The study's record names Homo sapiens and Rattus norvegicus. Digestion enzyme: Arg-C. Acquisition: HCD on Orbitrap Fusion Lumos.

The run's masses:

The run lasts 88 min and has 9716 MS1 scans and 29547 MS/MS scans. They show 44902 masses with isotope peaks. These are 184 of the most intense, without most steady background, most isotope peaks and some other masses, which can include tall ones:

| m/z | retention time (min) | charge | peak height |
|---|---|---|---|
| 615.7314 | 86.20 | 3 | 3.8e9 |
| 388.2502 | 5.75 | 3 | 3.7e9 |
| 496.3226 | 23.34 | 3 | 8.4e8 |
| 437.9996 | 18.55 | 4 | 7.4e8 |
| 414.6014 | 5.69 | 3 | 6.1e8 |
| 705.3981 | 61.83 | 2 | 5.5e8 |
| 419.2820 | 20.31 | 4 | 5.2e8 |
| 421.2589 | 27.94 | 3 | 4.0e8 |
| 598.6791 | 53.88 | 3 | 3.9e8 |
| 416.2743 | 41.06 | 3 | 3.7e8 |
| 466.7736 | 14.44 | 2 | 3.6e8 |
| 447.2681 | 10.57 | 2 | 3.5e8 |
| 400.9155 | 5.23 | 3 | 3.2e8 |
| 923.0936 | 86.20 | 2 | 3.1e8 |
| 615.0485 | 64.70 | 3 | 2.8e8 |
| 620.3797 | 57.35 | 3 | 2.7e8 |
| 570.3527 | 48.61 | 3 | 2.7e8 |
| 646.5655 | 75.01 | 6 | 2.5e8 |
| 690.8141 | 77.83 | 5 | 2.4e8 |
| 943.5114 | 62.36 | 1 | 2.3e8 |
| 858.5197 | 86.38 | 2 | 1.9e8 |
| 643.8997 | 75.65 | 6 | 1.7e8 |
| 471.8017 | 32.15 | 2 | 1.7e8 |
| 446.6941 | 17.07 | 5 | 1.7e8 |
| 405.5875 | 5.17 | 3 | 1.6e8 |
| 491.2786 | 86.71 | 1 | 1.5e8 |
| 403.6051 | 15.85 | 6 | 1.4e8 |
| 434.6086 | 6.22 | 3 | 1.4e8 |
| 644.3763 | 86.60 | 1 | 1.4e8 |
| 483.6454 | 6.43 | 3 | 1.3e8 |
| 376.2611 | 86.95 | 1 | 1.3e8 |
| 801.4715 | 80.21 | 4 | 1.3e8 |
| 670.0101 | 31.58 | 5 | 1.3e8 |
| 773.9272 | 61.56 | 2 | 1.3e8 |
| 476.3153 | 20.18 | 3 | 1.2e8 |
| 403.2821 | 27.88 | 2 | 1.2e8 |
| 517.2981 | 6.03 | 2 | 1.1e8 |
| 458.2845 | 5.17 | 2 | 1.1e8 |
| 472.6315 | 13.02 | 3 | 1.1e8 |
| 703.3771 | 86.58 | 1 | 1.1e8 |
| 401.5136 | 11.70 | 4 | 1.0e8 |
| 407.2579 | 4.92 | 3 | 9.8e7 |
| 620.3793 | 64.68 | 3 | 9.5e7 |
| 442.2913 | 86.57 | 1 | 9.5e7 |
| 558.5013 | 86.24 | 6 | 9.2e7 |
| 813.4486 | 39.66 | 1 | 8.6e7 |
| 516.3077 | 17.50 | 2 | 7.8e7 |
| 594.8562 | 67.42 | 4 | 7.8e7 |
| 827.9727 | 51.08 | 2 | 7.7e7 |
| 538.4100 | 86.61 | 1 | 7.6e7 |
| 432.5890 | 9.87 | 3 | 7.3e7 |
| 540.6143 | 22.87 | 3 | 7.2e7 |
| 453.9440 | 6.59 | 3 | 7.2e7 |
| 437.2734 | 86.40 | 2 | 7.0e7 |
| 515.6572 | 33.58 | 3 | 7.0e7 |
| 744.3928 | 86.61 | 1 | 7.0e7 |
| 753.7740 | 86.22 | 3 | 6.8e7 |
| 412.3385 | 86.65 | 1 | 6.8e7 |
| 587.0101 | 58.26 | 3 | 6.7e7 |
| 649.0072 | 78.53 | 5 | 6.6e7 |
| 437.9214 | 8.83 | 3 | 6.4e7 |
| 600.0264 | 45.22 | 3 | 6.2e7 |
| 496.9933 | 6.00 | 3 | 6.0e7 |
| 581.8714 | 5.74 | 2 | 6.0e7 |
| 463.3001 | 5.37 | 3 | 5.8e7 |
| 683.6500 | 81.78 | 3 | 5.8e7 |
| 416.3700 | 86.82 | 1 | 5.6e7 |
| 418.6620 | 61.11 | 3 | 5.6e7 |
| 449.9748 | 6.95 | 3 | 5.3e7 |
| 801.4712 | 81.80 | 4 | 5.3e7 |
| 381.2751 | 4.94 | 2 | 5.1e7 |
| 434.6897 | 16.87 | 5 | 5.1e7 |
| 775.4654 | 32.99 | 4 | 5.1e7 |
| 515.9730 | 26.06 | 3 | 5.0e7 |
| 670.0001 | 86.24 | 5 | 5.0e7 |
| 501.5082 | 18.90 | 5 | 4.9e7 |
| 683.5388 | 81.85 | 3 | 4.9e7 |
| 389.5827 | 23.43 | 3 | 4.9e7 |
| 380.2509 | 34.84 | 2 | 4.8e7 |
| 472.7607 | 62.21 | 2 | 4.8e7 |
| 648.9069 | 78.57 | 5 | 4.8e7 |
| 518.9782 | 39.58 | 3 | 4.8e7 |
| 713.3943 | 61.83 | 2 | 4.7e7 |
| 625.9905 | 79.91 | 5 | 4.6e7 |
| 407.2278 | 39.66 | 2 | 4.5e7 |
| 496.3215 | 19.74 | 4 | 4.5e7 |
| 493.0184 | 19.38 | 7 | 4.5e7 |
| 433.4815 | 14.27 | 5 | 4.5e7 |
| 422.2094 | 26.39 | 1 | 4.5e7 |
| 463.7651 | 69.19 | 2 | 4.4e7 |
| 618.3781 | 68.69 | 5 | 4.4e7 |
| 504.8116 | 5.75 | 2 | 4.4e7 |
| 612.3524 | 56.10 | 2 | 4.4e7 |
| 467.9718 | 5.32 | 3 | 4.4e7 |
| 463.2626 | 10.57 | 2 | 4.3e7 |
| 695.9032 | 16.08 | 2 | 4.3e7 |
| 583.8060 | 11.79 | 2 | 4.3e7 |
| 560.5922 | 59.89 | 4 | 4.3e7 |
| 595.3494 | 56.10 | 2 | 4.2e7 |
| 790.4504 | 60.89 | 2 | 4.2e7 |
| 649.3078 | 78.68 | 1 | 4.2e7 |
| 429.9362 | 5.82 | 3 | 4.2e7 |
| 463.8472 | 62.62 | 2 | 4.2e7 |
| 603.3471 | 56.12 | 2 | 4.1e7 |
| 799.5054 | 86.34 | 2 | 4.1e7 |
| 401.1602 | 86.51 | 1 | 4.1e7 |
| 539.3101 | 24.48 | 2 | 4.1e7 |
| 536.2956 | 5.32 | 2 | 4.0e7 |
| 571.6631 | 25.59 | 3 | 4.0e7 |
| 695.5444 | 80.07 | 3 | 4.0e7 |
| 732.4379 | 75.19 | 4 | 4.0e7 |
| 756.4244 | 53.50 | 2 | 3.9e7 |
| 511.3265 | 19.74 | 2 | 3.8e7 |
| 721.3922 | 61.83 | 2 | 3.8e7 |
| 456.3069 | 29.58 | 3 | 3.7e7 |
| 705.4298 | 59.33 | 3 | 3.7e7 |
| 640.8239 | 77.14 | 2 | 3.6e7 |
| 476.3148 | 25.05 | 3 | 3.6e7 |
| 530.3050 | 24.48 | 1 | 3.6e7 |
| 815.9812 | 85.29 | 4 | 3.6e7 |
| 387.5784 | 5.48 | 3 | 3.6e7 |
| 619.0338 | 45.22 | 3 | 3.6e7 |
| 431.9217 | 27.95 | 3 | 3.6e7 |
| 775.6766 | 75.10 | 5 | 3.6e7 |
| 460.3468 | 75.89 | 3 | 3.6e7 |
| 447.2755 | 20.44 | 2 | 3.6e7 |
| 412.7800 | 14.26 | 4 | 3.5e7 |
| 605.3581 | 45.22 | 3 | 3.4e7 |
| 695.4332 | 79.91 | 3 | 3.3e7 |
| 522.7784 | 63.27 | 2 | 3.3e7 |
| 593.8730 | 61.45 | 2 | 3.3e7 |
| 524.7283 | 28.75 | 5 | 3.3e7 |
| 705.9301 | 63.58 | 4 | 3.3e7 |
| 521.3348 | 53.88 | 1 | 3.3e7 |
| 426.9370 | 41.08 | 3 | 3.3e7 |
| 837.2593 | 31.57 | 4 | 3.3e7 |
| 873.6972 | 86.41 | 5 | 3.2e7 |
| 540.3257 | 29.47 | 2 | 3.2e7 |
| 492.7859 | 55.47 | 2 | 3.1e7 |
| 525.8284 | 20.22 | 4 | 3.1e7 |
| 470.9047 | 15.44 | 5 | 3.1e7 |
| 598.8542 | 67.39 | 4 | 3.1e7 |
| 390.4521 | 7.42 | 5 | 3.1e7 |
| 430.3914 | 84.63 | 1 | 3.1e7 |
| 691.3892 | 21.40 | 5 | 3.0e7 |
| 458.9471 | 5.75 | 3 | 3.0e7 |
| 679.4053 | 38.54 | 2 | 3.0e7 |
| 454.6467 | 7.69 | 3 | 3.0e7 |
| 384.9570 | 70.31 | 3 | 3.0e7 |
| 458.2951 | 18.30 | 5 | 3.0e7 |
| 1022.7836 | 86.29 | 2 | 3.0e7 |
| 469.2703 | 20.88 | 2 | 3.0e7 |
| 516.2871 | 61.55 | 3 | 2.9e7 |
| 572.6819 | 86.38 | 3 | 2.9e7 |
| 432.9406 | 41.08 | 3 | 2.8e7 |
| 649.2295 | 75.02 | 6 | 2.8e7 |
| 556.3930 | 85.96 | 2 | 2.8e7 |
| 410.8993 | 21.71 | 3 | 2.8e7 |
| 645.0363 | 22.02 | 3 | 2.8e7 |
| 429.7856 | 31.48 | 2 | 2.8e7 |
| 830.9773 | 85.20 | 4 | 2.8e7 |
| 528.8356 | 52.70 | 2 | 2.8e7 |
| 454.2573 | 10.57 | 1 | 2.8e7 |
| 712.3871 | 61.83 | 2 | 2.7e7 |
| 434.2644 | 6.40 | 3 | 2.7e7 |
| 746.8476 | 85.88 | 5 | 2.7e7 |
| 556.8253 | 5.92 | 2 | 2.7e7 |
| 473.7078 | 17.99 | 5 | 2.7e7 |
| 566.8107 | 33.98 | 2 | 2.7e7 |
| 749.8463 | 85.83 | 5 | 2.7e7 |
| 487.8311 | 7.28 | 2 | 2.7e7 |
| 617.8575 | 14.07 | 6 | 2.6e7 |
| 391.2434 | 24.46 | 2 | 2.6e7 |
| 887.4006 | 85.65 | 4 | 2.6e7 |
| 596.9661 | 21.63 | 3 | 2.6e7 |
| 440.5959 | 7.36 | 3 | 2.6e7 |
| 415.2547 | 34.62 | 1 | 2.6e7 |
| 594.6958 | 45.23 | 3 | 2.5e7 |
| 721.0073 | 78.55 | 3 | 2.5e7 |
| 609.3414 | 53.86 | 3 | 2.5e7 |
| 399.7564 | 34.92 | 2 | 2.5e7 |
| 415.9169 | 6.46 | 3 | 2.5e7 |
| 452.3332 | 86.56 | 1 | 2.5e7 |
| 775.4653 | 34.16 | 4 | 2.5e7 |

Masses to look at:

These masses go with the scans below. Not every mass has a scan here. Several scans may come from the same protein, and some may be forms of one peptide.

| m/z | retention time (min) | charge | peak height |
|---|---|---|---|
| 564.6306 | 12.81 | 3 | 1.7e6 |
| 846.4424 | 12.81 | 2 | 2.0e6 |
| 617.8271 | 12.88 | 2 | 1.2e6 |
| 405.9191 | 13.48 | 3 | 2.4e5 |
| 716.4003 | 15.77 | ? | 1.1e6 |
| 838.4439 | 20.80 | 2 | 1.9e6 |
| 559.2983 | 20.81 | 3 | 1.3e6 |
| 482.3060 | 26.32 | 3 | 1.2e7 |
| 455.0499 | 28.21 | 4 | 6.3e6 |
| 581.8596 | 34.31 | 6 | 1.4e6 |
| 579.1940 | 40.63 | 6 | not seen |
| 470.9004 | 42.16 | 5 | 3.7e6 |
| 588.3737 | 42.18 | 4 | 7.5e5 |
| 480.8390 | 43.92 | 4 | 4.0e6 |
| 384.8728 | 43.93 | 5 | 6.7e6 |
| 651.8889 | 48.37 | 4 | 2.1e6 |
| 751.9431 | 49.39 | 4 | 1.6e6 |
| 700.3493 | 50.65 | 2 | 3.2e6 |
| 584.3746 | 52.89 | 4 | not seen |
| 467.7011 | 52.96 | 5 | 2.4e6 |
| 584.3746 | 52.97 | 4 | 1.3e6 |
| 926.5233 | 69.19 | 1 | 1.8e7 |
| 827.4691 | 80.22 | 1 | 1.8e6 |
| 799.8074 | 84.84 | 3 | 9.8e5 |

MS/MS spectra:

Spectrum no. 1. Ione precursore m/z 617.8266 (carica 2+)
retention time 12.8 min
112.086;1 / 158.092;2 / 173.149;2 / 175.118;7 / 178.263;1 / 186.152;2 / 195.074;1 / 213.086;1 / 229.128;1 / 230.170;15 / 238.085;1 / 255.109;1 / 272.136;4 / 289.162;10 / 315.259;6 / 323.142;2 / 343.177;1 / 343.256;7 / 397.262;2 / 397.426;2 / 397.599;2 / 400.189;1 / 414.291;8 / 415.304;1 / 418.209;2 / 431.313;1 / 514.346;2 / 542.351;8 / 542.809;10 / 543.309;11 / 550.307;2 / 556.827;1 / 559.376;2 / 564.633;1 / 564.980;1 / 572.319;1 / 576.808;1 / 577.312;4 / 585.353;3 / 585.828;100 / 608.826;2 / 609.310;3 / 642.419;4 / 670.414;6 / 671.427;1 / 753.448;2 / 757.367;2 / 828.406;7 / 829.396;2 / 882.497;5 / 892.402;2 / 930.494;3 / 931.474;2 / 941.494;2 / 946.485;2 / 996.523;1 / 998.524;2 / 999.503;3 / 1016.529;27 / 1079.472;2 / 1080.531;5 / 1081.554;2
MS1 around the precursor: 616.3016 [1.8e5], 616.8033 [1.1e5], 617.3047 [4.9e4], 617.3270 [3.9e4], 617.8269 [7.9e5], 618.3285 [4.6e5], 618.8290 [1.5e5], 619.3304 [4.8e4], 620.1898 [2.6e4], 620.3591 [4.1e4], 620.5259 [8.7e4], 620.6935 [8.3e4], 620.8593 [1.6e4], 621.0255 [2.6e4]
Fragment assignments: [(112.086, "Imm-R-NH3"), (158.092, "y1-NH3+"), (175.118, "y1+"), (230.170, "whole tag"), (272.136, "y2-NH3+"), (289.162, "y2+"), (315.259, "a1+"), (343.256, "b1+"), (400.189, "y3-H2O+"), (414.291, "b2+"), (418.209, "y3+"), (514.346, "a3+"), (542.351, "b3+"), (585.828, "precursor-CH4SO++"), (608.826, "precursor-H2O++"), (609.310, "precursor-NH3++"), (642.419, "a4+"), (670.414, "b4+"), (753.448, "b5-CH4SO+"), (892.402, "y7+"), (946.485, "b6+")]
Assignment: [+229.1629]-LAQQM[+15.9949]ENR - 99%

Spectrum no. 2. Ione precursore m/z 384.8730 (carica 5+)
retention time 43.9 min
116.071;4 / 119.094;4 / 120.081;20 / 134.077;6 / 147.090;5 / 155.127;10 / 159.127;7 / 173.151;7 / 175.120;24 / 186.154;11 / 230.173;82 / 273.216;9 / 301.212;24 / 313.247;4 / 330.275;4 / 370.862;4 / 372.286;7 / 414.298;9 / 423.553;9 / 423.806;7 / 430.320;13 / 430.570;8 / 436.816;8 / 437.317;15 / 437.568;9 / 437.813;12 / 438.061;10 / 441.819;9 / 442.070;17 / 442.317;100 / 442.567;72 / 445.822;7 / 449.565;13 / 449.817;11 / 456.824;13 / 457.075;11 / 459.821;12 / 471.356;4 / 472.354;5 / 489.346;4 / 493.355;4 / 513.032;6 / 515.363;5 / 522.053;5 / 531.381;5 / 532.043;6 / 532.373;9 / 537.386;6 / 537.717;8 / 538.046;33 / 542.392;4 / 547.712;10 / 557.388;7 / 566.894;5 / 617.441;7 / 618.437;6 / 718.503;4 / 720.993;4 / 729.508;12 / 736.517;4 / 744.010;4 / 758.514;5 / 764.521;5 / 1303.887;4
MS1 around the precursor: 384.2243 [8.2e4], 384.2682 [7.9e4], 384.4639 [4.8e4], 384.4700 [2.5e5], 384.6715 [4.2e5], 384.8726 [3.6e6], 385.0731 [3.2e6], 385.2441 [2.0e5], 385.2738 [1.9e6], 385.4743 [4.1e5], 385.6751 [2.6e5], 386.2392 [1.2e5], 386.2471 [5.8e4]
Fragment assignments: [(120.081, "Imm-F"), (175.120, "y1+"), (230.173, "whole tag"), (273.216, "a1+"), (301.212, "b1+"), (414.298, "b2+"), (436.816, "y3-NH3++"), (459.821, "b4++"), (493.355, "y4-NH3++"), (515.363, "y2-NH3+"), (532.373, "y2+"), (566.894, "y5-NH3++")]
Assignment: [+229.1629]-ALK[+229.1629]FIK[+229.1629]K[+229.1629]R - 99%

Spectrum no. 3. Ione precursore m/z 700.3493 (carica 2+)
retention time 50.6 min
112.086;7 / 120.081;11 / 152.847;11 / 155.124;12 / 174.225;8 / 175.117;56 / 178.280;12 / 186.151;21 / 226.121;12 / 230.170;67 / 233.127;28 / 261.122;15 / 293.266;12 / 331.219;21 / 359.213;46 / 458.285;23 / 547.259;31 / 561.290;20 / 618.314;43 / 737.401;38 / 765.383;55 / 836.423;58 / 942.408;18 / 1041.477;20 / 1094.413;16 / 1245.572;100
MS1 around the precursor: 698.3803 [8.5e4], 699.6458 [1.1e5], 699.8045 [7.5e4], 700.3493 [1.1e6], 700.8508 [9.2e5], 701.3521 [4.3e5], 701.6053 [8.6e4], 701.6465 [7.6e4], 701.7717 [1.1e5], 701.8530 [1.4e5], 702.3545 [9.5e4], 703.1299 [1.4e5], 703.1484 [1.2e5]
Fragment assignments: [(112.086, "Imm-R-NH3"), (120.081, "Imm-F"), (175.117, "y1+"), (230.170, "whole tag"), (233.127, "int(PY-CO)"), (261.122, "int(PY)"), (331.219, "a1+"), (359.213, "b1+"), (458.285, "b2+"), (547.259, "y4-NH3+"), (561.290, "b3+"), (618.314, "b4+"), (765.383, "b5+"), (836.423, "b6+"), (942.408, "y8+"), (1041.477, "y9+")]
Assignment: [+229.1629]-EVCGFAPYER - 90%

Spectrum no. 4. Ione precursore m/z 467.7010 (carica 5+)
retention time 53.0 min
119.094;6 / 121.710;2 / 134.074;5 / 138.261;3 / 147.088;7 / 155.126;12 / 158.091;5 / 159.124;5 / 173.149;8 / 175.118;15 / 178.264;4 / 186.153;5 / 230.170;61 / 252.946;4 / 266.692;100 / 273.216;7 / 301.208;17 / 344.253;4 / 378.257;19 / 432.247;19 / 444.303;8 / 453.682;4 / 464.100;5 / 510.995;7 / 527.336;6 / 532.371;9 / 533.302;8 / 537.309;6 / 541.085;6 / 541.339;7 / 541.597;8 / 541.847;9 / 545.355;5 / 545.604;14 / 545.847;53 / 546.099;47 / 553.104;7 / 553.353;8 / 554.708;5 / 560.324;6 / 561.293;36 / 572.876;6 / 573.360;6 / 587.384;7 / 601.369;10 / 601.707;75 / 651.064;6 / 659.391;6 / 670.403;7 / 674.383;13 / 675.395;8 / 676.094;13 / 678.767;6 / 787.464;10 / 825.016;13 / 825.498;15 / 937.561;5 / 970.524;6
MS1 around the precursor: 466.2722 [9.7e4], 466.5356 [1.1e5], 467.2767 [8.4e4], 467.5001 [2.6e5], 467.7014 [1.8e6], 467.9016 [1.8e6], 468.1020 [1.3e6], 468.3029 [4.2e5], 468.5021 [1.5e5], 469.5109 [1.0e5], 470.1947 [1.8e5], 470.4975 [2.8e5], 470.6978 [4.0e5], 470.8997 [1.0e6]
Fragment assignments: [(158.091, "y1-NH3+"), (175.118, "y1+"), (230.170, "whole tag"), (266.692, "y2++"), (273.216, "a1+"), (301.208, "b1+"), (432.247, "b2+"), (464.100, "precursor-H2O^5"), (532.371, "y2+"), (533.302, "a3+"), (560.324, "int(SK[+229.1629]D)"), (561.293, "b3+"), (601.707, "b10+++"), (659.391, "int(VSK[+229.1629]D)"), (674.383, "b4+"), (678.767, "y11+++"), (787.464, "b5+")]
Assignment: [+229.1629]-AMELLK[+229.1629]VSK[+229.1629]DK[+229.1629]R - 99%

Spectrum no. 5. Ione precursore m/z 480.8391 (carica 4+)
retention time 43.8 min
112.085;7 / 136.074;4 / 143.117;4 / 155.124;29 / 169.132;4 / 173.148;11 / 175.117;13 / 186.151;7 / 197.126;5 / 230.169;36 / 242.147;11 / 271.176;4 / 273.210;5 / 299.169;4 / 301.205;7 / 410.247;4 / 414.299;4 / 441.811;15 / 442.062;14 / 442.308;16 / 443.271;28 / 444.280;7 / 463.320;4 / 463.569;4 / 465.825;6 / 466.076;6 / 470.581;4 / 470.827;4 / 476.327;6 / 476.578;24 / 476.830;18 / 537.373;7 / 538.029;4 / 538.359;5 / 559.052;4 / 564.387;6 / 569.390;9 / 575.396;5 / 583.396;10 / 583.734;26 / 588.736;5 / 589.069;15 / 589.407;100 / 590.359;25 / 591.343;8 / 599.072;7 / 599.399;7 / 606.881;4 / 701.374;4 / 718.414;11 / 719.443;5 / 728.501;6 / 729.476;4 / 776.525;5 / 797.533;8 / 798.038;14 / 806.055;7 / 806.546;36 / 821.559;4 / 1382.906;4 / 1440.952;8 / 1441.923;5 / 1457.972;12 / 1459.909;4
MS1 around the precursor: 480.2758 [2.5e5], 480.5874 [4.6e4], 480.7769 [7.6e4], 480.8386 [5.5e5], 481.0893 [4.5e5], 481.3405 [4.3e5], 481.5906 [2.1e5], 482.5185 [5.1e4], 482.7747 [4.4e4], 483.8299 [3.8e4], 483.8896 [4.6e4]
Same neutral mass as scan 2, at another charge and at about the same time. Shared peaks include that scan's b1+, b2+ and y1+.
Fragment assignments: [(112.085, "Imm-R-NH3"), (175.117, "y1+"), (230.169, "whole tag"), (273.210, "a1+"), (301.205, "b1+"), (414.299, "b2+"), (476.327, "precursor-H2O++++"), (476.578, "precursor-NH3++++"), (476.830, "precursor-NH3++++ M+1"), (575.396, "y5++")]
Assignment: [+229.1629]-ALK[+229.1629]FIK[+229.1629]K[+229.1629]R - 90%

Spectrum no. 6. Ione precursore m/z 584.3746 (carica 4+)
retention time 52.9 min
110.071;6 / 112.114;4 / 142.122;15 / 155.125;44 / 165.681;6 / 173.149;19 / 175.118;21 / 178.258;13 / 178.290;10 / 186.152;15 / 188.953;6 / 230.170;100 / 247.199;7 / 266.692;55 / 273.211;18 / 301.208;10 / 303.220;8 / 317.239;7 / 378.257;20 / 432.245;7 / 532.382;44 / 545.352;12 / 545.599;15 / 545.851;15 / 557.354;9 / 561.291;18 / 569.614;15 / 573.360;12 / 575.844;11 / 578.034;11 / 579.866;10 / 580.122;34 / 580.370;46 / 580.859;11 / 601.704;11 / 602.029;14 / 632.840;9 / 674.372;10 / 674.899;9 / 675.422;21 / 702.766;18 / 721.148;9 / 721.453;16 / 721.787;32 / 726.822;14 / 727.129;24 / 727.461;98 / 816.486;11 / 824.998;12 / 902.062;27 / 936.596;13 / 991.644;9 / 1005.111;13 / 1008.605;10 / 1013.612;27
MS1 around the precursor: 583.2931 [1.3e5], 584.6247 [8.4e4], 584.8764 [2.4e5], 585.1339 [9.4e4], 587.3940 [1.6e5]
The same neutral mass as scan 4, at another charge and at about the same time. Recurring here: scan 4's b1+, b2+, b3+, b4+, b10+++, y1+, y2+ and y2++.
Fragment assignments: [(175.118, "y1+"), (230.170, "whole tag"), (266.692, "y2++"), (273.211, "a1+"), (301.208, "b1+"), (432.245, "b2+"), (532.382, "y2+"), (561.291, "b3+"), (579.866, "precursor-H2O++++"), (580.122, "precursor-NH3++++"), (580.370, "precursor-NH3++++ M+1"), (601.704, "b10+++"), (674.372, "b4+"), (902.062, "b10++")]
Assignment: [+229.1629]-AMELLK[+229.1629]VSK[+229.1629]DK[+229.1629]R - 99%

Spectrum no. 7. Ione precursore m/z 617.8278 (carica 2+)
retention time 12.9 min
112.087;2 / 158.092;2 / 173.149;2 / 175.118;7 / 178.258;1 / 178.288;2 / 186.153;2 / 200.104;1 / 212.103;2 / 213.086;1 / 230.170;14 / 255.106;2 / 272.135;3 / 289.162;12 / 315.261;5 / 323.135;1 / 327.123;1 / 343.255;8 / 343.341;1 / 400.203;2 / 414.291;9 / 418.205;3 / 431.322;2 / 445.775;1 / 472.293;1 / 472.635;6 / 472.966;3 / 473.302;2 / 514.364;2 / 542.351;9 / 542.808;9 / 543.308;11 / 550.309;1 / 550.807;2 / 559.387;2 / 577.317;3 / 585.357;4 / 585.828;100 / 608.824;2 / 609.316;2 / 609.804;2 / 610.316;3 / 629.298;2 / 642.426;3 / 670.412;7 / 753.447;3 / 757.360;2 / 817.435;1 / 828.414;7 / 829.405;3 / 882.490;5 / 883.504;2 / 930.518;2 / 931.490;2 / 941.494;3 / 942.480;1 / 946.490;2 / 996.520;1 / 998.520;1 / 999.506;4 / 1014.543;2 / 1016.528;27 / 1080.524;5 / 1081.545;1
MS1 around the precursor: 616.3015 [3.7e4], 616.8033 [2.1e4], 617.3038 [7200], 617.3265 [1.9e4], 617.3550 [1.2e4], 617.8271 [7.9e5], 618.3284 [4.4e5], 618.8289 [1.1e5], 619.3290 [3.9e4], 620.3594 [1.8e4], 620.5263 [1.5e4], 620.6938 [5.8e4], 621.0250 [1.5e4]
Same precursor as scan 1 and at about the same time. The peaks in common include scan 1's b1+, b2+, b3+, b4+, b6+, y1+, y2+ and y3+.
Fragment assignments: [(112.087, "Imm-R-NH3"), (158.092, "y1-NH3+"), (175.118, "y1+"), (230.170, "whole tag"), (272.135, "y2-NH3+"), (289.162, "y2+"), (315.261, "a1+"), (343.255, "b1+"), (414.291, "b2+"), (418.205, "y3+"), (542.351, "b3+"), (585.828, "precursor-CH4SO++"), (608.824, "precursor-H2O++"), (609.316, "precursor-NH3++"), (629.298, "y5-CH4SO+"), (670.412, "b4+"), (753.447, "b5-CH4SO+"), (757.360, "y6-CH4SO+"), (882.490, "b6-CH4SO+"), (946.490, "b6+")]
Assignment: [+229.1629]-LAQQM[+15.9949]ENR - 99%

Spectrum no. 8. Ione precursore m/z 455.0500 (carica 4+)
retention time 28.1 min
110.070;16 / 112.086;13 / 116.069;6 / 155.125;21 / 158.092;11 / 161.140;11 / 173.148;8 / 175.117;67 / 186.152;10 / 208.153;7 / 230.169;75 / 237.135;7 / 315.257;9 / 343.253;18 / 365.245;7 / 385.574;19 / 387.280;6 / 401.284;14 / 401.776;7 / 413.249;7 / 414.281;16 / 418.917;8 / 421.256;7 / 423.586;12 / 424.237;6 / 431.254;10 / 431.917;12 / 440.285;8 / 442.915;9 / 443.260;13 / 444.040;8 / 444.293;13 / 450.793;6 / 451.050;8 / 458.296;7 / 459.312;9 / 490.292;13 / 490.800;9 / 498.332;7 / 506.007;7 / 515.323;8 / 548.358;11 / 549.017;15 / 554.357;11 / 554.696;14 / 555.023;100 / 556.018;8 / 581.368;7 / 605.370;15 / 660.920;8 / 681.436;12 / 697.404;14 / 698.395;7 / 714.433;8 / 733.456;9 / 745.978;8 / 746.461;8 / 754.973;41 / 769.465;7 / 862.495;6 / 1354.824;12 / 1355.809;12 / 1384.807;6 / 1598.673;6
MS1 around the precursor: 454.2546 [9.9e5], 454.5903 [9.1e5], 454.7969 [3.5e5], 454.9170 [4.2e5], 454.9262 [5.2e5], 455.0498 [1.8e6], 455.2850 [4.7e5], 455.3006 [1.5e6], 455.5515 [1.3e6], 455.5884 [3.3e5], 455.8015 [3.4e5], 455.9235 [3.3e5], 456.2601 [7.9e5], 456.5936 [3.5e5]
Fragment assignments: [(110.070, "Imm-H"), (112.086, "Imm-R-NH3"), (158.092, "y1-NH3+"), (175.117, "y1+"), (230.169, "whole tag"), (315.257, "a1+"), (343.253, "b1+"), (401.284, "b3++"), (421.256, "y3+"), (440.285, "y5++"), (450.793, "precursor-NH3++++"), (548.358, "b8+++")]
Assignment: [+229.1629]-LTK[+229.1629]HTK[+229.1629]FVR - 98%

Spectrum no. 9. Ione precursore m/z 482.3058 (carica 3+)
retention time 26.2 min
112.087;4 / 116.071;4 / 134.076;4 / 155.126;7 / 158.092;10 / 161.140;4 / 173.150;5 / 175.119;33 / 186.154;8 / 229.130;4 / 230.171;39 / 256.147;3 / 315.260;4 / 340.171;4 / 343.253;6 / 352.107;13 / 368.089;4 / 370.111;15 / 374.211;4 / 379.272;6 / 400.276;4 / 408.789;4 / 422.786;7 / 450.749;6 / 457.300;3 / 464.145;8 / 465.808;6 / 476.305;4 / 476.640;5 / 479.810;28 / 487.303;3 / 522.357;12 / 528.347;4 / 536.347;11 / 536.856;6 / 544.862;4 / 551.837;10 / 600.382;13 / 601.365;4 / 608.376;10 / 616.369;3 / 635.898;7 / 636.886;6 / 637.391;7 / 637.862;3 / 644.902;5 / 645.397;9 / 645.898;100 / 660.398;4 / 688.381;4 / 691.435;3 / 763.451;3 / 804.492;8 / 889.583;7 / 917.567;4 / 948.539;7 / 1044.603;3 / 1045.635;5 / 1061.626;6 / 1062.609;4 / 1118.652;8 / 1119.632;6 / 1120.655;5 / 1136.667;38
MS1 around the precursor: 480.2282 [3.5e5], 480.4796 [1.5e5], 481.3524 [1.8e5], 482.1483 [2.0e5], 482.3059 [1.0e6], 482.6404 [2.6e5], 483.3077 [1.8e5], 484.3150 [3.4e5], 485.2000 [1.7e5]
Fragment assignments: [(112.087, "Imm-R-NH3"), (158.092, "y1-NH3+"), (175.119, "y1+"), (229.130, "y2-NH3+"), (230.171, "whole tag"), (315.260, "a1+"), (343.253, "b1+"), (374.211, "y3+"), (379.272, "b3++"), (400.276, "b2+"), (422.786, "b4++"), (476.305, "precursor-H2O+++"), (476.640, "precursor-H2O+++ M+1"), (479.810, "b5++"), (487.303, "y4+"), (536.347, "b6++"), (551.837, "y8++"), (600.382, "b7++"), (635.898, "b8++"), (688.381, "y6+"), (1045.635, "y7+")]
Assignment: [+229.1629]-LGK[+229.1629]SNIQAR - 99%

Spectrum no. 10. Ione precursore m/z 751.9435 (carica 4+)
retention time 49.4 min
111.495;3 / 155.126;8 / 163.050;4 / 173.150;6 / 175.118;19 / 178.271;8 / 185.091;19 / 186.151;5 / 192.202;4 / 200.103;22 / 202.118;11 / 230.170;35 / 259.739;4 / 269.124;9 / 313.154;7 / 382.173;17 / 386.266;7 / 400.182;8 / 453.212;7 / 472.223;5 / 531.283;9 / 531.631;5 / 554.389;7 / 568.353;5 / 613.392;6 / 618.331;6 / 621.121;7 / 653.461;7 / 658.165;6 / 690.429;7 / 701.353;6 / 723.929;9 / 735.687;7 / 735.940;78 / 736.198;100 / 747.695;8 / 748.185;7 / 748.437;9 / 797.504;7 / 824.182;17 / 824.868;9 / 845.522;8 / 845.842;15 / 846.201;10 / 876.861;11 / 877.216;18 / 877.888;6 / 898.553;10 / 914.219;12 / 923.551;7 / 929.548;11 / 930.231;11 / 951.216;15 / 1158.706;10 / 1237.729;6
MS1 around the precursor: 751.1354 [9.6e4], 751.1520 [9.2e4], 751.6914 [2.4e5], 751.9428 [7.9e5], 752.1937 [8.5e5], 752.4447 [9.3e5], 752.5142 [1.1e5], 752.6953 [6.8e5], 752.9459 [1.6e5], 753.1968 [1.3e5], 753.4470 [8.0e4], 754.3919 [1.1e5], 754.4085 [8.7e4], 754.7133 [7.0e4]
Fragment assignments: [(175.118, "y1+"), (185.091, "b2+"), (230.170, "whole tag"), (313.154, "b3+"), (382.173, "b4-H2O+"), (400.182, "b4+"), (453.212, "b5-H2O+"), (531.283, "y4+"), (618.331, "y5+"), (701.353, "y6-CH4SO+"), (735.940, "precursor-CH4SO++++"), (736.198, "precursor-CH4SO++++ M+1"), (747.695, "precursor-NH3++++"), (797.504, "b11++"), (845.522, "y16+++"), (1237.729, "b17++")]
Assignment: [+42.0106]-AAQSAPK[+229.1629]VVLK[+229.1629]STTK[+229.1629]M[+15.9949]SLNER - 90%

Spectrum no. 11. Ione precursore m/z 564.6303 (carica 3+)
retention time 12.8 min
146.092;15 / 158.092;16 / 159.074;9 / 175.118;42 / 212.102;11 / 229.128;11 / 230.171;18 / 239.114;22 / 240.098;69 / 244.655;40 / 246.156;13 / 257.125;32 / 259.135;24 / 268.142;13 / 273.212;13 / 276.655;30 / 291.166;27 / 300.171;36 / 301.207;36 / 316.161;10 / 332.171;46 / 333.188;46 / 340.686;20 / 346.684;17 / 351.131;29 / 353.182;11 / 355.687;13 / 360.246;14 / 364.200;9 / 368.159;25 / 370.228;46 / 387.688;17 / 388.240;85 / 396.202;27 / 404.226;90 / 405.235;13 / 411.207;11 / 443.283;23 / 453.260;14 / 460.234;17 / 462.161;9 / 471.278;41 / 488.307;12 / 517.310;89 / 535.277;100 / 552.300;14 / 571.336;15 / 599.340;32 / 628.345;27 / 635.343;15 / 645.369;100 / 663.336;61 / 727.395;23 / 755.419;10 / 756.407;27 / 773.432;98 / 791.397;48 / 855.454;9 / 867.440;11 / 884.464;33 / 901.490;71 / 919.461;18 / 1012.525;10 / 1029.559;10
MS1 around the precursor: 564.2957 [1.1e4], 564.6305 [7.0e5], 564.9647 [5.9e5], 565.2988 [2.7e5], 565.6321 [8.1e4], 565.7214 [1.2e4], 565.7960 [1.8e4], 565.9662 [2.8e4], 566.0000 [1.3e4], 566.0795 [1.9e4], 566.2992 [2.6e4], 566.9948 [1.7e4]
Fragment assignments: [(158.092, "y1-NH3+"), (175.118, "y1+"), (229.128, "y2-NH3+"), (230.171, "whole tag"), (246.156, "y2+"), (257.125, "int(QQ)"), (273.212, "a1+"), (301.207, "b1+"), (316.161, "y3-NH3+"), (333.188, "y3+"), (360.246, "a2+"), (370.228, "b2-H2O+"), (388.240, "b2+"), (404.226, "y4+"), (471.278, "b3-CH4SO+"), (517.310, "y5+"), (535.277, "b3+"), (599.340, "b4-CH4SO+"), (628.345, "y6-NH3+"), (635.343, "a4+"), (645.369, "y6+"), (663.336, "b4+"), (727.395, "b5-CH4SO+"), (755.419, "y7-H2O+"), (756.407, "y7-NH3+"), (773.432, "y7+"), (791.397, "b5+"), (855.454, "b6-CH4SO+"), (884.464, "y8-NH3+"), (901.490, "y8+"), (919.461, "b6+"), (1012.525, "y9-NH3+"), (1029.559, "y9+")]
Assignment: [+229.1629]-ASM[+15.9949]QQQQQLASAR - 99%

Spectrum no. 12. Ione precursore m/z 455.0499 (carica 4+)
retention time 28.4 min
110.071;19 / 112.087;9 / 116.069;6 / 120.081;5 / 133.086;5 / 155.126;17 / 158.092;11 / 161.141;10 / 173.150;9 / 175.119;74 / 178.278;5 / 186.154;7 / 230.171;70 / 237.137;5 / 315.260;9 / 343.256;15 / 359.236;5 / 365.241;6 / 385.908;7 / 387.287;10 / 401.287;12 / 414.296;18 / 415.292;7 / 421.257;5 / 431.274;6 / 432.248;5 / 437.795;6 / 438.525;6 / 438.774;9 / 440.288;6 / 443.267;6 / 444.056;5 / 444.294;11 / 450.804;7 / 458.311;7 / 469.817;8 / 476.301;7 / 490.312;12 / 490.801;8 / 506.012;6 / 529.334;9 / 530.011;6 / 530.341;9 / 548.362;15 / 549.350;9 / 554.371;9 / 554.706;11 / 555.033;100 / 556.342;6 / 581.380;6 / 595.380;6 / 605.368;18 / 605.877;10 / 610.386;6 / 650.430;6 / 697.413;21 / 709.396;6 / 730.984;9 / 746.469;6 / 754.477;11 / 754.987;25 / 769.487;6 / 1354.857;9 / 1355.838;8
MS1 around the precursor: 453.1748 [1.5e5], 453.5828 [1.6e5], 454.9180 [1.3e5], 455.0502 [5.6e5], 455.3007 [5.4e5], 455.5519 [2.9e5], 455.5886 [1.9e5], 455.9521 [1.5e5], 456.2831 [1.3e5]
Same precursor as scan 8 and at about the same time. The peaks in common include scan 8's b1+, b3++, b8+++, y1+, y3+ and y5++.
Fragment assignments: [(110.071, "Imm-H"), (112.087, "Imm-R-NH3"), (120.081, "Imm-F"), (158.092, "y1-NH3+"), (175.119, "y1+"), (230.171, "whole tag"), (315.260, "a1+"), (343.256, "b1+"), (401.287, "b3++"), (421.257, "y3+"), (440.288, "y5++"), (469.817, "b4++"), (548.362, "b8+++")]
Assignment: [+229.1629]-LTK[+229.1629]HTK[+229.1629]FVR - 99%

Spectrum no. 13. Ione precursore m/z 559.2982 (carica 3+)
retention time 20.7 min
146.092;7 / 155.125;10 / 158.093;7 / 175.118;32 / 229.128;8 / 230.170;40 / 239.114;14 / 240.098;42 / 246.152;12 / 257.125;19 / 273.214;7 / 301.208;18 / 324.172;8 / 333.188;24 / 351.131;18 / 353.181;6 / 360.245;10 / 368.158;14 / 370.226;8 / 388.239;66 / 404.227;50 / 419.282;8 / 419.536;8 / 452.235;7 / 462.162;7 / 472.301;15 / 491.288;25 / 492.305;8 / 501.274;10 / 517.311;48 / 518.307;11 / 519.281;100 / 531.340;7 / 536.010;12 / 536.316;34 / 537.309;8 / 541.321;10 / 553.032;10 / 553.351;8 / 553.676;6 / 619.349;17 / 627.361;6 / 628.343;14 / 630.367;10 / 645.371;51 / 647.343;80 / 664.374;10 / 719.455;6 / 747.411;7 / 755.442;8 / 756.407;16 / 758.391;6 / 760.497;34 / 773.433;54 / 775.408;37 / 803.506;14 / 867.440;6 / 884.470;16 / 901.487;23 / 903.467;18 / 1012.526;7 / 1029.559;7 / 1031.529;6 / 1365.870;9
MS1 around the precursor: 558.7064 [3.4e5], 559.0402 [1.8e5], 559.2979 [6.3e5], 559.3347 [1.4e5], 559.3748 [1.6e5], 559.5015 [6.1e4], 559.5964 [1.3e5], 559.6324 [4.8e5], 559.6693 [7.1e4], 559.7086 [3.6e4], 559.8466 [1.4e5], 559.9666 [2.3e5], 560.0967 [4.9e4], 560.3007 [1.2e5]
Relative to scan 11, the neutral mass is about 16.00 Da lighter. Shared peaks include scan 11's y2+, y3+, y4+, y5+, y6+, y7+, y8+ and y9+. Moved by the same mass: scan 11's b3+ to 519.281, b4+ to 647.343, b5+ to 775.408, b6+ to 903.467.
Fragment assignments: [(158.093, "y1-NH3+"), (175.118, "y1+"), (229.128, "y2-NH3+"), (230.170, "whole tag"), (246.152, "y2+"), (257.125, "int(QQ)"), (273.214, "a1+"), (301.208, "b1+"), (333.188, "y3+"), (360.245, "a2+"), (370.226, "b2-H2O+"), (388.239, "b2+"), (404.227, "y4+"), (491.288, "a3+"), (501.274, "b3-H2O+"), (517.311, "y5+"), (519.281, "b3+"), (619.349, "a4+"), (627.361, "y6-H2O+"), (628.343, "y6-NH3+"), (645.371, "y6+"), (647.343, "b4+"), (756.407, "y7-NH3+"), (773.433, "y7+"), (775.408, "b5+"), (884.470, "y8-NH3+"), (901.487, "y8+"), (903.467, "b6+"), (1012.526, "y9-NH3+"), (1029.559, "y9+"), (1031.529, "b7+")]
Assignment: [+229.1629]-ASMQQQQQLASAR - 99%

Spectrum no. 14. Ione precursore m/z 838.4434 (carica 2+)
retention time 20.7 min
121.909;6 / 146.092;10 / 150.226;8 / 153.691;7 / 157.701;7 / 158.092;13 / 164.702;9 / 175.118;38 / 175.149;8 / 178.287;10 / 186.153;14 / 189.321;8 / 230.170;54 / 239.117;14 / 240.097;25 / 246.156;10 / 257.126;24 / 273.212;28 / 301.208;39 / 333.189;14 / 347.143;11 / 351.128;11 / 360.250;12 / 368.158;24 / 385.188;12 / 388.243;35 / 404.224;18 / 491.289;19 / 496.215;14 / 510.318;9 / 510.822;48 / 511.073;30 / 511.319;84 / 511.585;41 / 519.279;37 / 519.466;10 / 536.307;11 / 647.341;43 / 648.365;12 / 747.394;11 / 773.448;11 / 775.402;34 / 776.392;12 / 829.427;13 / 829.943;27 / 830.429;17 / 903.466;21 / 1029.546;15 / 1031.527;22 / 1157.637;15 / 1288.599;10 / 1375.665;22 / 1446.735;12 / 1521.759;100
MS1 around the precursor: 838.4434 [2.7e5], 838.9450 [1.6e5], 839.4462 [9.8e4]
The same neutral mass as scan 13, in a different charge state and at about the same time. The peaks in common include scan 13's b5+, b6+, b7+, y1+, y2+, y3+, y4+ and y9+.
Fragment assignments: [(158.092, "y1-NH3+"), (175.118, "y1+"), (230.170, "whole tag"), (246.156, "y2+"), (273.212, "a1+"), (301.208, "b1+"), (333.189, "y3+"), (360.250, "a2+"), (388.243, "b2+"), (404.224, "y4+"), (491.289, "a3+"), (519.279, "b3+"), (647.341, "b4+"), (775.402, "b5+"), (829.427, "precursor-H2O++"), (829.943, "precursor-NH3++"), (903.466, "b6+"), (1029.546, "y9+"), (1031.527, "b7+"), (1375.665, "y12+")]
Assignment: [+229.1629]-ASMQQQQQLASAR - 99%

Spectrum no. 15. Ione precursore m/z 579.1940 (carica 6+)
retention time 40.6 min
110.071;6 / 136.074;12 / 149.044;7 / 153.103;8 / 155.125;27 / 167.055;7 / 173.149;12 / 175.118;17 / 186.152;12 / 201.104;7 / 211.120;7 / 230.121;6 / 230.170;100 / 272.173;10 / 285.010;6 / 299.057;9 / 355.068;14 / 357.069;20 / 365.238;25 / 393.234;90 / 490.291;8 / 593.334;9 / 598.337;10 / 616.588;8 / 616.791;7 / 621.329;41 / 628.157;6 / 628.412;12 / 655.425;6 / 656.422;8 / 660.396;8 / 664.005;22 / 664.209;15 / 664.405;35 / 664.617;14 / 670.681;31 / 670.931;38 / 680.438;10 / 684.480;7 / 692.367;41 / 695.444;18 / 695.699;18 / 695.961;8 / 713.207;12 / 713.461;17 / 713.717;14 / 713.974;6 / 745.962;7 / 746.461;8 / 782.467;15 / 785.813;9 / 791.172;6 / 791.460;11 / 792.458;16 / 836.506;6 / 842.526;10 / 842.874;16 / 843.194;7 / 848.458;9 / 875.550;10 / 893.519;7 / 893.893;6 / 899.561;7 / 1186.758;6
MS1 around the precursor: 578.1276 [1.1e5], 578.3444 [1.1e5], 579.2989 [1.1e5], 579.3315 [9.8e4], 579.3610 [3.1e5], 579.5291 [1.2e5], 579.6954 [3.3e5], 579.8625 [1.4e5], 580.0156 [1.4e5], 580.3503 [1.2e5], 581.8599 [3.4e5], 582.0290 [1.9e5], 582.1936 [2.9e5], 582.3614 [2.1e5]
Fragment assignments: [(110.071, "Imm-H"), (136.074, "Imm-Y"), (175.118, "y1+"), (230.170, "whole tag"), (272.173, "y2+"), (365.238, "a1+"), (393.234, "b1+"), (490.291, "b2+"), (593.334, "a3+"), (621.329, "b3+"), (692.367, "b4+"), (695.444, "int(HK[+229.1629]VT)"), (848.458, "b6+")]
Assignment: [+229.1629]-YPMAVGLNK[+229.1629]GHK[+229.1629]VTK[+229.1629]NVSK[+229.1629]PR - 90%

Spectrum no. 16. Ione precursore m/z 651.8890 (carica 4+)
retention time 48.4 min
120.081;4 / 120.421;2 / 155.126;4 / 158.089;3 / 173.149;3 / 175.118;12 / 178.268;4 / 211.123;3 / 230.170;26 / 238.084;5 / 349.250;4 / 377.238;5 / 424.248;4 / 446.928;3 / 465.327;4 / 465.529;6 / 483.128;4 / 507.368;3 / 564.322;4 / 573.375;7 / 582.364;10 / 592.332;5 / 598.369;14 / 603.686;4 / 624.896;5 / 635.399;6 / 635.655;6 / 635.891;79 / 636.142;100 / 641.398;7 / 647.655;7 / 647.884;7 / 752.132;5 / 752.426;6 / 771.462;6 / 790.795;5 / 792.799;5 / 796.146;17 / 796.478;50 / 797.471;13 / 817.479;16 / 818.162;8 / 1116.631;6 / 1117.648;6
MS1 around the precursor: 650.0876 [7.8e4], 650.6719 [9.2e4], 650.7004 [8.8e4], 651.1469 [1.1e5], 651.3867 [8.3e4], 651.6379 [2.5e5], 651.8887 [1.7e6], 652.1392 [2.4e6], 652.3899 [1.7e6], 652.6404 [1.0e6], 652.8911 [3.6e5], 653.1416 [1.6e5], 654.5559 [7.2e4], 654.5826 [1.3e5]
Fragment assignments: [(120.081, "Imm-F"), (175.118, "y1+"), (230.170, "whole tag"), (349.250, "a1+"), (377.238, "b1+"), (592.332, "b3+"), (598.369, "y5+"), (603.686, "b9+++"), (635.891, "precursor-CH4SO++++"), (636.142, "precursor-CH4SO++++ M+1"), (641.398, "y9++"), (796.478, "y7+")]
Assignment: [+229.1629]-FTNM[+15.9949]LK[+229.1629]NK[+229.1629]QPTPVNIR - 90%

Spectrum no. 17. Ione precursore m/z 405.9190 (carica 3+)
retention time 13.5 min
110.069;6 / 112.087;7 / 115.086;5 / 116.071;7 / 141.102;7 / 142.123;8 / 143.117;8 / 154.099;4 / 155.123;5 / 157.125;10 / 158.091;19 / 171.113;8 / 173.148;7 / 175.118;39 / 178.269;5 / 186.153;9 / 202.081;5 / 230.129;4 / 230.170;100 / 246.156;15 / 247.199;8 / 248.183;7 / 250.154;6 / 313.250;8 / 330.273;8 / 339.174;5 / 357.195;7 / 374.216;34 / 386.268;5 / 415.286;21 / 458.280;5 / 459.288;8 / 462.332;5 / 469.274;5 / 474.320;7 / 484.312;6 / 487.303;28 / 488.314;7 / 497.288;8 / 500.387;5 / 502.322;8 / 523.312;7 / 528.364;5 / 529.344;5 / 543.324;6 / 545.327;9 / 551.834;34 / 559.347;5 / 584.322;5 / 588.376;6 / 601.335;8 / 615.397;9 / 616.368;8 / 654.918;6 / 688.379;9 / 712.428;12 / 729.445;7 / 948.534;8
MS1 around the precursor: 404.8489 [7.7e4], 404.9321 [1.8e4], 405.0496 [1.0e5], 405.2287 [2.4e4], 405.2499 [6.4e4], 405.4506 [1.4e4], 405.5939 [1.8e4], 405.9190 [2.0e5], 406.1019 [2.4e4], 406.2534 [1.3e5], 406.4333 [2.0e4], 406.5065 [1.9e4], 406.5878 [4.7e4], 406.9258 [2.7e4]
Against scan 9, this peptide measures about 229.16 Da lighter. Shared peaks include scan 9's y1+, y3+, y4+, y6+ and y8++. Shifted by that mass: scan 9's b2+ to 171.113.
Fragment assignments: [(112.087, "Imm-R-NH3"), (143.117, "a2+"), (158.091, "y1-NH3+"), (171.113, "b2+"), (175.118, "y1+"), (202.081, "int(SN)"), (230.129, "y6+++"), (230.170, "whole tag"), (246.156, "y2+"), (357.195, "y3-NH3+"), (374.216, "y3+"), (415.286, "int(GK[+229.1629])"), (484.312, "int(GK[+229.1629]S-H2O)"), (487.303, "y4+"), (502.322, "int(GK[+229.1629]S)"), (523.312, "y7++"), (528.364, "b3+"), (543.324, "y8-NH3++"), (551.834, "y8++"), (584.322, "y5-NH3+"), (601.335, "y5+"), (615.397, "b4+"), (688.379, "y6+"), (712.428, "b5-NH3+"), (729.445, "b5+")]
Assignment: LGK[+229.1629]SNIQAR - 99%

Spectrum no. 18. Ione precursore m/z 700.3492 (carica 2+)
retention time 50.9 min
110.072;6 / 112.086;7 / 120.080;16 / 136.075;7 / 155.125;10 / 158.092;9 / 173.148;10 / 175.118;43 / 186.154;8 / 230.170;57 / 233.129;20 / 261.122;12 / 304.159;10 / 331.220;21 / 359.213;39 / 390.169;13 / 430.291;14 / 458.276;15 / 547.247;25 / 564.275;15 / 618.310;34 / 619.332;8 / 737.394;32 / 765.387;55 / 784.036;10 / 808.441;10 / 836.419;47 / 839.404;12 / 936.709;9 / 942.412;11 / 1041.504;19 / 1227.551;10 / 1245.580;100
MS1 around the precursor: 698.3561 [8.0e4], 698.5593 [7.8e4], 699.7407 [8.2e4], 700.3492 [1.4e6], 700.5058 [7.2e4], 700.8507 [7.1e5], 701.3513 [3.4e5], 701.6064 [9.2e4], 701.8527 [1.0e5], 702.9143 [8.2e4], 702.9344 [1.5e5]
Same precursor as scan 3 and at about the same time. Shared peaks include that scan's b1+, b2+, b4+, b5+, b6+, y1+ and y8+.
Fragment assignments: [(112.086, "Imm-R-NH3"), (120.080, "Imm-F"), (136.075, "Imm-Y"), (158.092, "y1-NH3+"), (175.118, "y1+"), (230.170, "whole tag"), (233.129, "int(PY-CO)"), (261.122, "int(PY)"), (304.159, "y2+"), (331.220, "a1+"), (359.213, "b1+"), (430.291, "a2+"), (458.276, "b2+"), (547.247, "y4-NH3+"), (564.275, "y4+"), (618.310, "b4+"), (765.387, "b5+"), (836.419, "b6+"), (839.404, "y7+"), (942.412, "y8+")]
Assignment: [+229.1629]-EVCGFAPYER - 90%

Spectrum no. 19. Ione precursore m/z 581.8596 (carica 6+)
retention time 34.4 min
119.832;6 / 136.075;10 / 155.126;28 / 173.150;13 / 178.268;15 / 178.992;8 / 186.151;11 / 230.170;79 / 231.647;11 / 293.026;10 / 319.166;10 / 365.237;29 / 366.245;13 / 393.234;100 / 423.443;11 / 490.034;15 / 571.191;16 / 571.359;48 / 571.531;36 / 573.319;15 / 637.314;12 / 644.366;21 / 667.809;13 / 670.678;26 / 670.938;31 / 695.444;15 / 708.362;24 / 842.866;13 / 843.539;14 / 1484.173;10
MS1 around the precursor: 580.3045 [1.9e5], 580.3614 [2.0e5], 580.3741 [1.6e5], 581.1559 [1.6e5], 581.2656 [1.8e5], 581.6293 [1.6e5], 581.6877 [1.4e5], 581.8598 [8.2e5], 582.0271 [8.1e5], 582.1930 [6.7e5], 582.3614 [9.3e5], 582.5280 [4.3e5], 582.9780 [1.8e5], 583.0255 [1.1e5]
Relative to scan 15, this peptide measures about 15.99 Da heavier. Shared peaks include scan 15's b1+. Shifted by that mass: scan 15's b3+ to 637.314, b4+ to 708.362.
Fragment assignments: [(136.075, "Imm-Y"), (230.170, "whole tag"), (365.237, "a1+"), (393.234, "b1+"), (571.191, "precursor-CH4SO^6"), (571.359, "precursor-CH4SO^6 M+1"), (571.531, "precursor-CH4SO^6 M+2"), (573.319, "b3-CH4SO+"), (637.314, "b3+"), (695.444, "int(HK[+229.1629]VT)"), (708.362, "b4+")]
Assignment: [+229.1629]-YPM[+15.9949]AVGLNK[+229.1629]GHK[+229.1629]VTK[+229.1629]NVSK[+229.1629]PR - 60%

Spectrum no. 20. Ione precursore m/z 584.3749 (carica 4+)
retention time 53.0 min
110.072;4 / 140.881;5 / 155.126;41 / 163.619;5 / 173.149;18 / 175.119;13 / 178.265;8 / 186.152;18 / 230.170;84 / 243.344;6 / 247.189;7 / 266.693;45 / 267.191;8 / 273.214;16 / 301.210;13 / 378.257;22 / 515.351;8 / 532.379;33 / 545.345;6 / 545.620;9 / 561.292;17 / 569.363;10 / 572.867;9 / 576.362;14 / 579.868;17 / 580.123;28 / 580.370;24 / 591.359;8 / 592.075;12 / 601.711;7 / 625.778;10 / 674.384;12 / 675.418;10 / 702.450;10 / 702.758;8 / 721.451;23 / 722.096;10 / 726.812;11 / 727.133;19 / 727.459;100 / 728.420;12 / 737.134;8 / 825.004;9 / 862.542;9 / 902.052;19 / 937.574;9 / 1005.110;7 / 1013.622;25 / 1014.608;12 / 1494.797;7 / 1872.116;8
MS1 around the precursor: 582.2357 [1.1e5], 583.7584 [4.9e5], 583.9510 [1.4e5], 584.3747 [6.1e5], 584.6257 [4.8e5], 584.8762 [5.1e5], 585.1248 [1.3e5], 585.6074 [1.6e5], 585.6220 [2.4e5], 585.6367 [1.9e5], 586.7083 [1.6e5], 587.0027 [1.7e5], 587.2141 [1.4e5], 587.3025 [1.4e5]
Same precursor as scan 6 and at about the same time. Recurring here: that scan's b1+, b3+, b4+, b10++, b10+++, y1+, y2+ and y2++.
Fragment assignments: [(175.119, "y1+"), (230.170, "whole tag"), (266.693, "y2++"), (273.214, "a1+"), (301.210, "b1+"), (515.351, "y2-NH3+"), (532.379, "y2+"), (561.292, "b3+"), (572.867, "b6++"), (579.868, "precursor-H2O++++"), (580.123, "precursor-NH3++++"), (580.370, "precursor-NH3++++ M+1"), (592.075, "y9+++"), (601.711, "b10+++"), (674.384, "b4+"), (902.052, "b10++")]
Assignment: [+229.1629]-AMELLK[+229.1629]VSK[+229.1629]DK[+229.1629]R - 99%

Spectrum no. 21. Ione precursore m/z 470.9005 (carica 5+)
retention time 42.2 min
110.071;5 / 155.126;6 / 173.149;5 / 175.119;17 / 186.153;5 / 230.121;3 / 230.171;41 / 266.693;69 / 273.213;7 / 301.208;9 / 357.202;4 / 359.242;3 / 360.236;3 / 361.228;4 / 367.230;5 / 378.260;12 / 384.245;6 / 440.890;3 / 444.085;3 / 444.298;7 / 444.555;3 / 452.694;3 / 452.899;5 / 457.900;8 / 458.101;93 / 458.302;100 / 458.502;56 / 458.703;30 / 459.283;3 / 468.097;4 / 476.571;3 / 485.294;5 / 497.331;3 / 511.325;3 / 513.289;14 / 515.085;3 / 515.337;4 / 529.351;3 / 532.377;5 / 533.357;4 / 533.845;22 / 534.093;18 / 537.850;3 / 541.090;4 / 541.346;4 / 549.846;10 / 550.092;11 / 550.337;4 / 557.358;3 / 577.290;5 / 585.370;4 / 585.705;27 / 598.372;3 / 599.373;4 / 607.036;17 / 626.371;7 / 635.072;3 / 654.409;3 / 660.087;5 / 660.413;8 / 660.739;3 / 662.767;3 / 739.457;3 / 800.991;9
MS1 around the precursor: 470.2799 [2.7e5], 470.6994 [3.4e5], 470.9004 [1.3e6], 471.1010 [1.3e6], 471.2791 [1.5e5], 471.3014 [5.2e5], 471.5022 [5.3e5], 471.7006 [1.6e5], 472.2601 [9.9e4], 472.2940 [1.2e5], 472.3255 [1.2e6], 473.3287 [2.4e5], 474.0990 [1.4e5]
Relative to scan 20, the neutral mass is about 16.00 Da heavier. Shared peaks include scan 20's b1+, y1+, y2+ and y2++. Shifted by that mass, divided by the ion's charge: scan 20's b3+ to 577.290, b10+++ to 607.036.
Fragment assignments: [(175.119, "y1+"), (230.171, "whole tag"), (266.693, "y2++"), (273.213, "a1+"), (301.208, "b1+"), (384.245, "b2-CH4SO+"), (458.101, "precursor-CH4SO^5"), (458.302, "precursor-CH4SO^5 M+1"), (458.502, "precursor-CH4SO^5 M+2"), (458.703, "precursor-CH4SO^5 M+3"), (513.289, "b3-CH4SO+"), (532.377, "y2+"), (577.290, "b3+"), (607.036, "b10+++"), (626.371, "b4-CH4SO+"), (739.457, "b5-CH4SO+")]
Assignment: [+229.1629]-AM[+15.9949]ELLK[+229.1629]VSK[+229.1629]DK[+229.1629]R - 90%

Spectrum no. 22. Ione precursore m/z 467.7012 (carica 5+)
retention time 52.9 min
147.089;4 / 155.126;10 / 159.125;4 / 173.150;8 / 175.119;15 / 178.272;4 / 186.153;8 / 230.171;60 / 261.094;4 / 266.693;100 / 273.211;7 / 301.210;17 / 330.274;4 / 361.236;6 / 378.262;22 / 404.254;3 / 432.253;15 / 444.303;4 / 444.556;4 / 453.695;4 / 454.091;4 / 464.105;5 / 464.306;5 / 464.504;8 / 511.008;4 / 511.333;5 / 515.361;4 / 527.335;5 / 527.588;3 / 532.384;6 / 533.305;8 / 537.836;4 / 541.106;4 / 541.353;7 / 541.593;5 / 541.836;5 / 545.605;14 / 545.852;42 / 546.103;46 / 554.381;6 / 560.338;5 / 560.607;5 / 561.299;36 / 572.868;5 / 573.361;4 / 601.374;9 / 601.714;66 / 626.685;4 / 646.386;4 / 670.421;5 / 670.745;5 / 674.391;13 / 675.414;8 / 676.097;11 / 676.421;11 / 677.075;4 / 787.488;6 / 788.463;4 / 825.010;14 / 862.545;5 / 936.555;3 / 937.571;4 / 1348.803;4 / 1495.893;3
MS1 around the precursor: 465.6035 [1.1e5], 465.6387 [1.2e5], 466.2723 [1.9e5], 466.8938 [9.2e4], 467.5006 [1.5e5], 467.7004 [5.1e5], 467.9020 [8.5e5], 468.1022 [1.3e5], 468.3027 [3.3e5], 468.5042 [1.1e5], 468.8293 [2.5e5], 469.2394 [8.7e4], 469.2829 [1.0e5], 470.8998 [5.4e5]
Same neutral mass as scan 6, in a different charge state and at about the same time. Recurring here: that scan's b1+, b2+, b3+, b10+++, y1+, y2+ and y2++.
Fragment assignments: [(175.119, "y1+"), (230.171, "whole tag"), (261.094, "int(ME)"), (266.693, "y2++"), (273.211, "a1+"), (301.210, "b1+"), (404.254, "a2+"), (432.253, "b2+"), (464.105, "precursor-H2O^5"), (464.306, "precursor-NH3^5"), (464.504, "precursor-NH3^5 M+1"), (515.361, "y2-NH3+"), (532.384, "y2+"), (533.305, "a3+"), (537.836, "y5-NH3++"), (554.381, "y8+++"), (561.299, "b3+"), (572.868, "b6++"), (601.714, "b10+++"), (646.386, "a4+"), (674.391, "b4+")]
Assignment: [+229.1629]-AMELLK[+229.1629]VSK[+229.1629]DK[+229.1629]R - 99%

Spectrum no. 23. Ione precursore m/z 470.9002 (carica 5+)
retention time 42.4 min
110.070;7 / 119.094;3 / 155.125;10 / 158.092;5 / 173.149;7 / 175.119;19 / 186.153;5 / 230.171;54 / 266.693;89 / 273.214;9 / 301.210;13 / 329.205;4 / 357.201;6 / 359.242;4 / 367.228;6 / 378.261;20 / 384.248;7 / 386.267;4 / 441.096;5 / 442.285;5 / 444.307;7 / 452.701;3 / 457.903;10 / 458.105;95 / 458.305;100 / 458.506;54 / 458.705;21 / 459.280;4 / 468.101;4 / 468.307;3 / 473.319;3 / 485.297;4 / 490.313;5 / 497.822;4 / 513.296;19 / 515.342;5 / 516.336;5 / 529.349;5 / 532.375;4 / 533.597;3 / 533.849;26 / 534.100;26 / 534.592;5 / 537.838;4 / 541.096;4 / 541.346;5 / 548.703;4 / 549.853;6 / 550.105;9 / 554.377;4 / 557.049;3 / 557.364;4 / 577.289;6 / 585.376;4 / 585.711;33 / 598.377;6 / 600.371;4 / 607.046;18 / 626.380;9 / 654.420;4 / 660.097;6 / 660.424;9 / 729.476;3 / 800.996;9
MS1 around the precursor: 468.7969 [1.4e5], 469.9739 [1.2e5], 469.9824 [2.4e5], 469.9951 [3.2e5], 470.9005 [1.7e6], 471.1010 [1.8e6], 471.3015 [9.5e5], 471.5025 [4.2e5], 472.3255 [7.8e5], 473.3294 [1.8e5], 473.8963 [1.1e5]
Same precursor as scan 21 and at about the same time. Recurring here: scan 21's b1+, b3+, b10+++, y1+, y2+ and y2++.
Fragment assignments: [(158.092, "y1-NH3+"), (175.119, "y1+"), (230.171, "whole tag"), (266.693, "y2++"), (273.214, "a1+"), (301.210, "b1+"), (384.248, "b2-CH4SO+"), (458.105, "precursor-CH4SO^5"), (458.305, "precursor-CH4SO^5 M+1"), (458.506, "precursor-CH4SO^5 M+2"), (458.705, "precursor-CH4SO^5 M+3"), (532.375, "y2+"), (537.838, "y5-NH3++"), (554.377, "y8+++"), (577.289, "b3+"), (607.046, "b10+++")]
Assignment: [+229.1629]-AM[+15.9949]ELLK[+229.1629]VSK[+229.1629]DK[+229.1629]R - 90%

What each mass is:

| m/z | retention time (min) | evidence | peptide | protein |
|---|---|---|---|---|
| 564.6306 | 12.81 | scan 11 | [+229.1629]-ASM[+15.9949]QQQQQLASAR | CHTOP |
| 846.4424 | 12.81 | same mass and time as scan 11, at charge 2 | [+229.1629]-ASM[+15.9949]QQQQQLASAR | CHTOP |
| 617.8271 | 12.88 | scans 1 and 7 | [+229.1629]-LAQQM[+15.9949]ENR | CHTOP |
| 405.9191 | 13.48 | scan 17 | LGK[+229.1629]SNIQAR | CHTOP |
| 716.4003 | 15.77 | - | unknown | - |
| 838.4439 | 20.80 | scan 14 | [+229.1629]-ASMQQQQQLASAR | CHTOP |
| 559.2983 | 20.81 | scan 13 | [+229.1629]-ASMQQQQQLASAR | CHTOP |
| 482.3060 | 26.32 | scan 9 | [+229.1629]-LGK[+229.1629]SNIQAR | CHTOP |
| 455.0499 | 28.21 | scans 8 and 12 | [+229.1629]-LTK[+229.1629]HTK[+229.1629]FVR | RPL36 |
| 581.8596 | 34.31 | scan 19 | [+229.1629]-YPM[+15.9949]AVGLNK[+229.1629]GHK[+229.1629]VTK[+229.1629]NVSK[+229.1629]PR (uncertain) | RPL36, if the peptide is right |
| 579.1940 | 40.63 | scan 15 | [+229.1629]-YPMAVGLNK[+229.1629]GHK[+229.1629]VTK[+229.1629]NVSK[+229.1629]PR | RPL36 |
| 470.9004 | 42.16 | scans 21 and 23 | [+229.1629]-AM[+15.9949]ELLK[+229.1629]VSK[+229.1629]DK[+229.1629]R | RPL36 |
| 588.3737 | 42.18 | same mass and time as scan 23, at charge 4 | [+229.1629]-AM[+15.9949]ELLK[+229.1629]VSK[+229.1629]DK[+229.1629]R | RPL36 |
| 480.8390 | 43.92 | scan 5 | [+229.1629]-ALK[+229.1629]FIK[+229.1629]K[+229.1629]R | RPL36 |
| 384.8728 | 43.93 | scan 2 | [+229.1629]-ALK[+229.1629]FIK[+229.1629]K[+229.1629]R | RPL36 |
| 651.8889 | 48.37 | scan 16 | [+229.1629]-FTNM[+15.9949]LK[+229.1629]NK[+229.1629]QPTPVNIR | CHTOP |
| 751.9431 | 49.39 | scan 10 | [+42.0106]-AAQSAPK[+229.1629]VVLK[+229.1629]STTK[+229.1629]M[+15.9949]SLNER | CHTOP |
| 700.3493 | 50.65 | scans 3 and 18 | [+229.1629]-EVCGFAPYER | RPL36 |
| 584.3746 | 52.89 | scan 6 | [+229.1629]-AMELLK[+229.1629]VSK[+229.1629]DK[+229.1629]R | RPL36 |
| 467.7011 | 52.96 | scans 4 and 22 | [+229.1629]-AMELLK[+229.1629]VSK[+229.1629]DK[+229.1629]R | RPL36 |
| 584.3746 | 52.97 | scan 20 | [+229.1629]-AMELLK[+229.1629]VSK[+229.1629]DK[+229.1629]R | RPL36 |
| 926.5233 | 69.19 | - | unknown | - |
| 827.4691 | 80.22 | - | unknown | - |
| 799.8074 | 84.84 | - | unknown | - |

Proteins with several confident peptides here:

- Scans 1, 7, 9, 10, 11, 13, 14, 16 and 17: 5 peptides of Chromatin target of PRMT1 protein (CHTOP, Q9Y3Y2, Homo sapiens). These scans cover residues 2-51, 55-62 and 79-87 of its 248 residues.
- Scans 2, 3, 4, 5, 6, 8, 12, 15, 18, 20, 21, 22 and 23: 5 peptides of Large ribosomal subunit protein eL36 (RPL36, Q9Y3U8, Homo sapiens). These scans cover residues 5-25, 33-41, 46-55 and 57-76 of its 105 residues. Scan 19 may belong here too.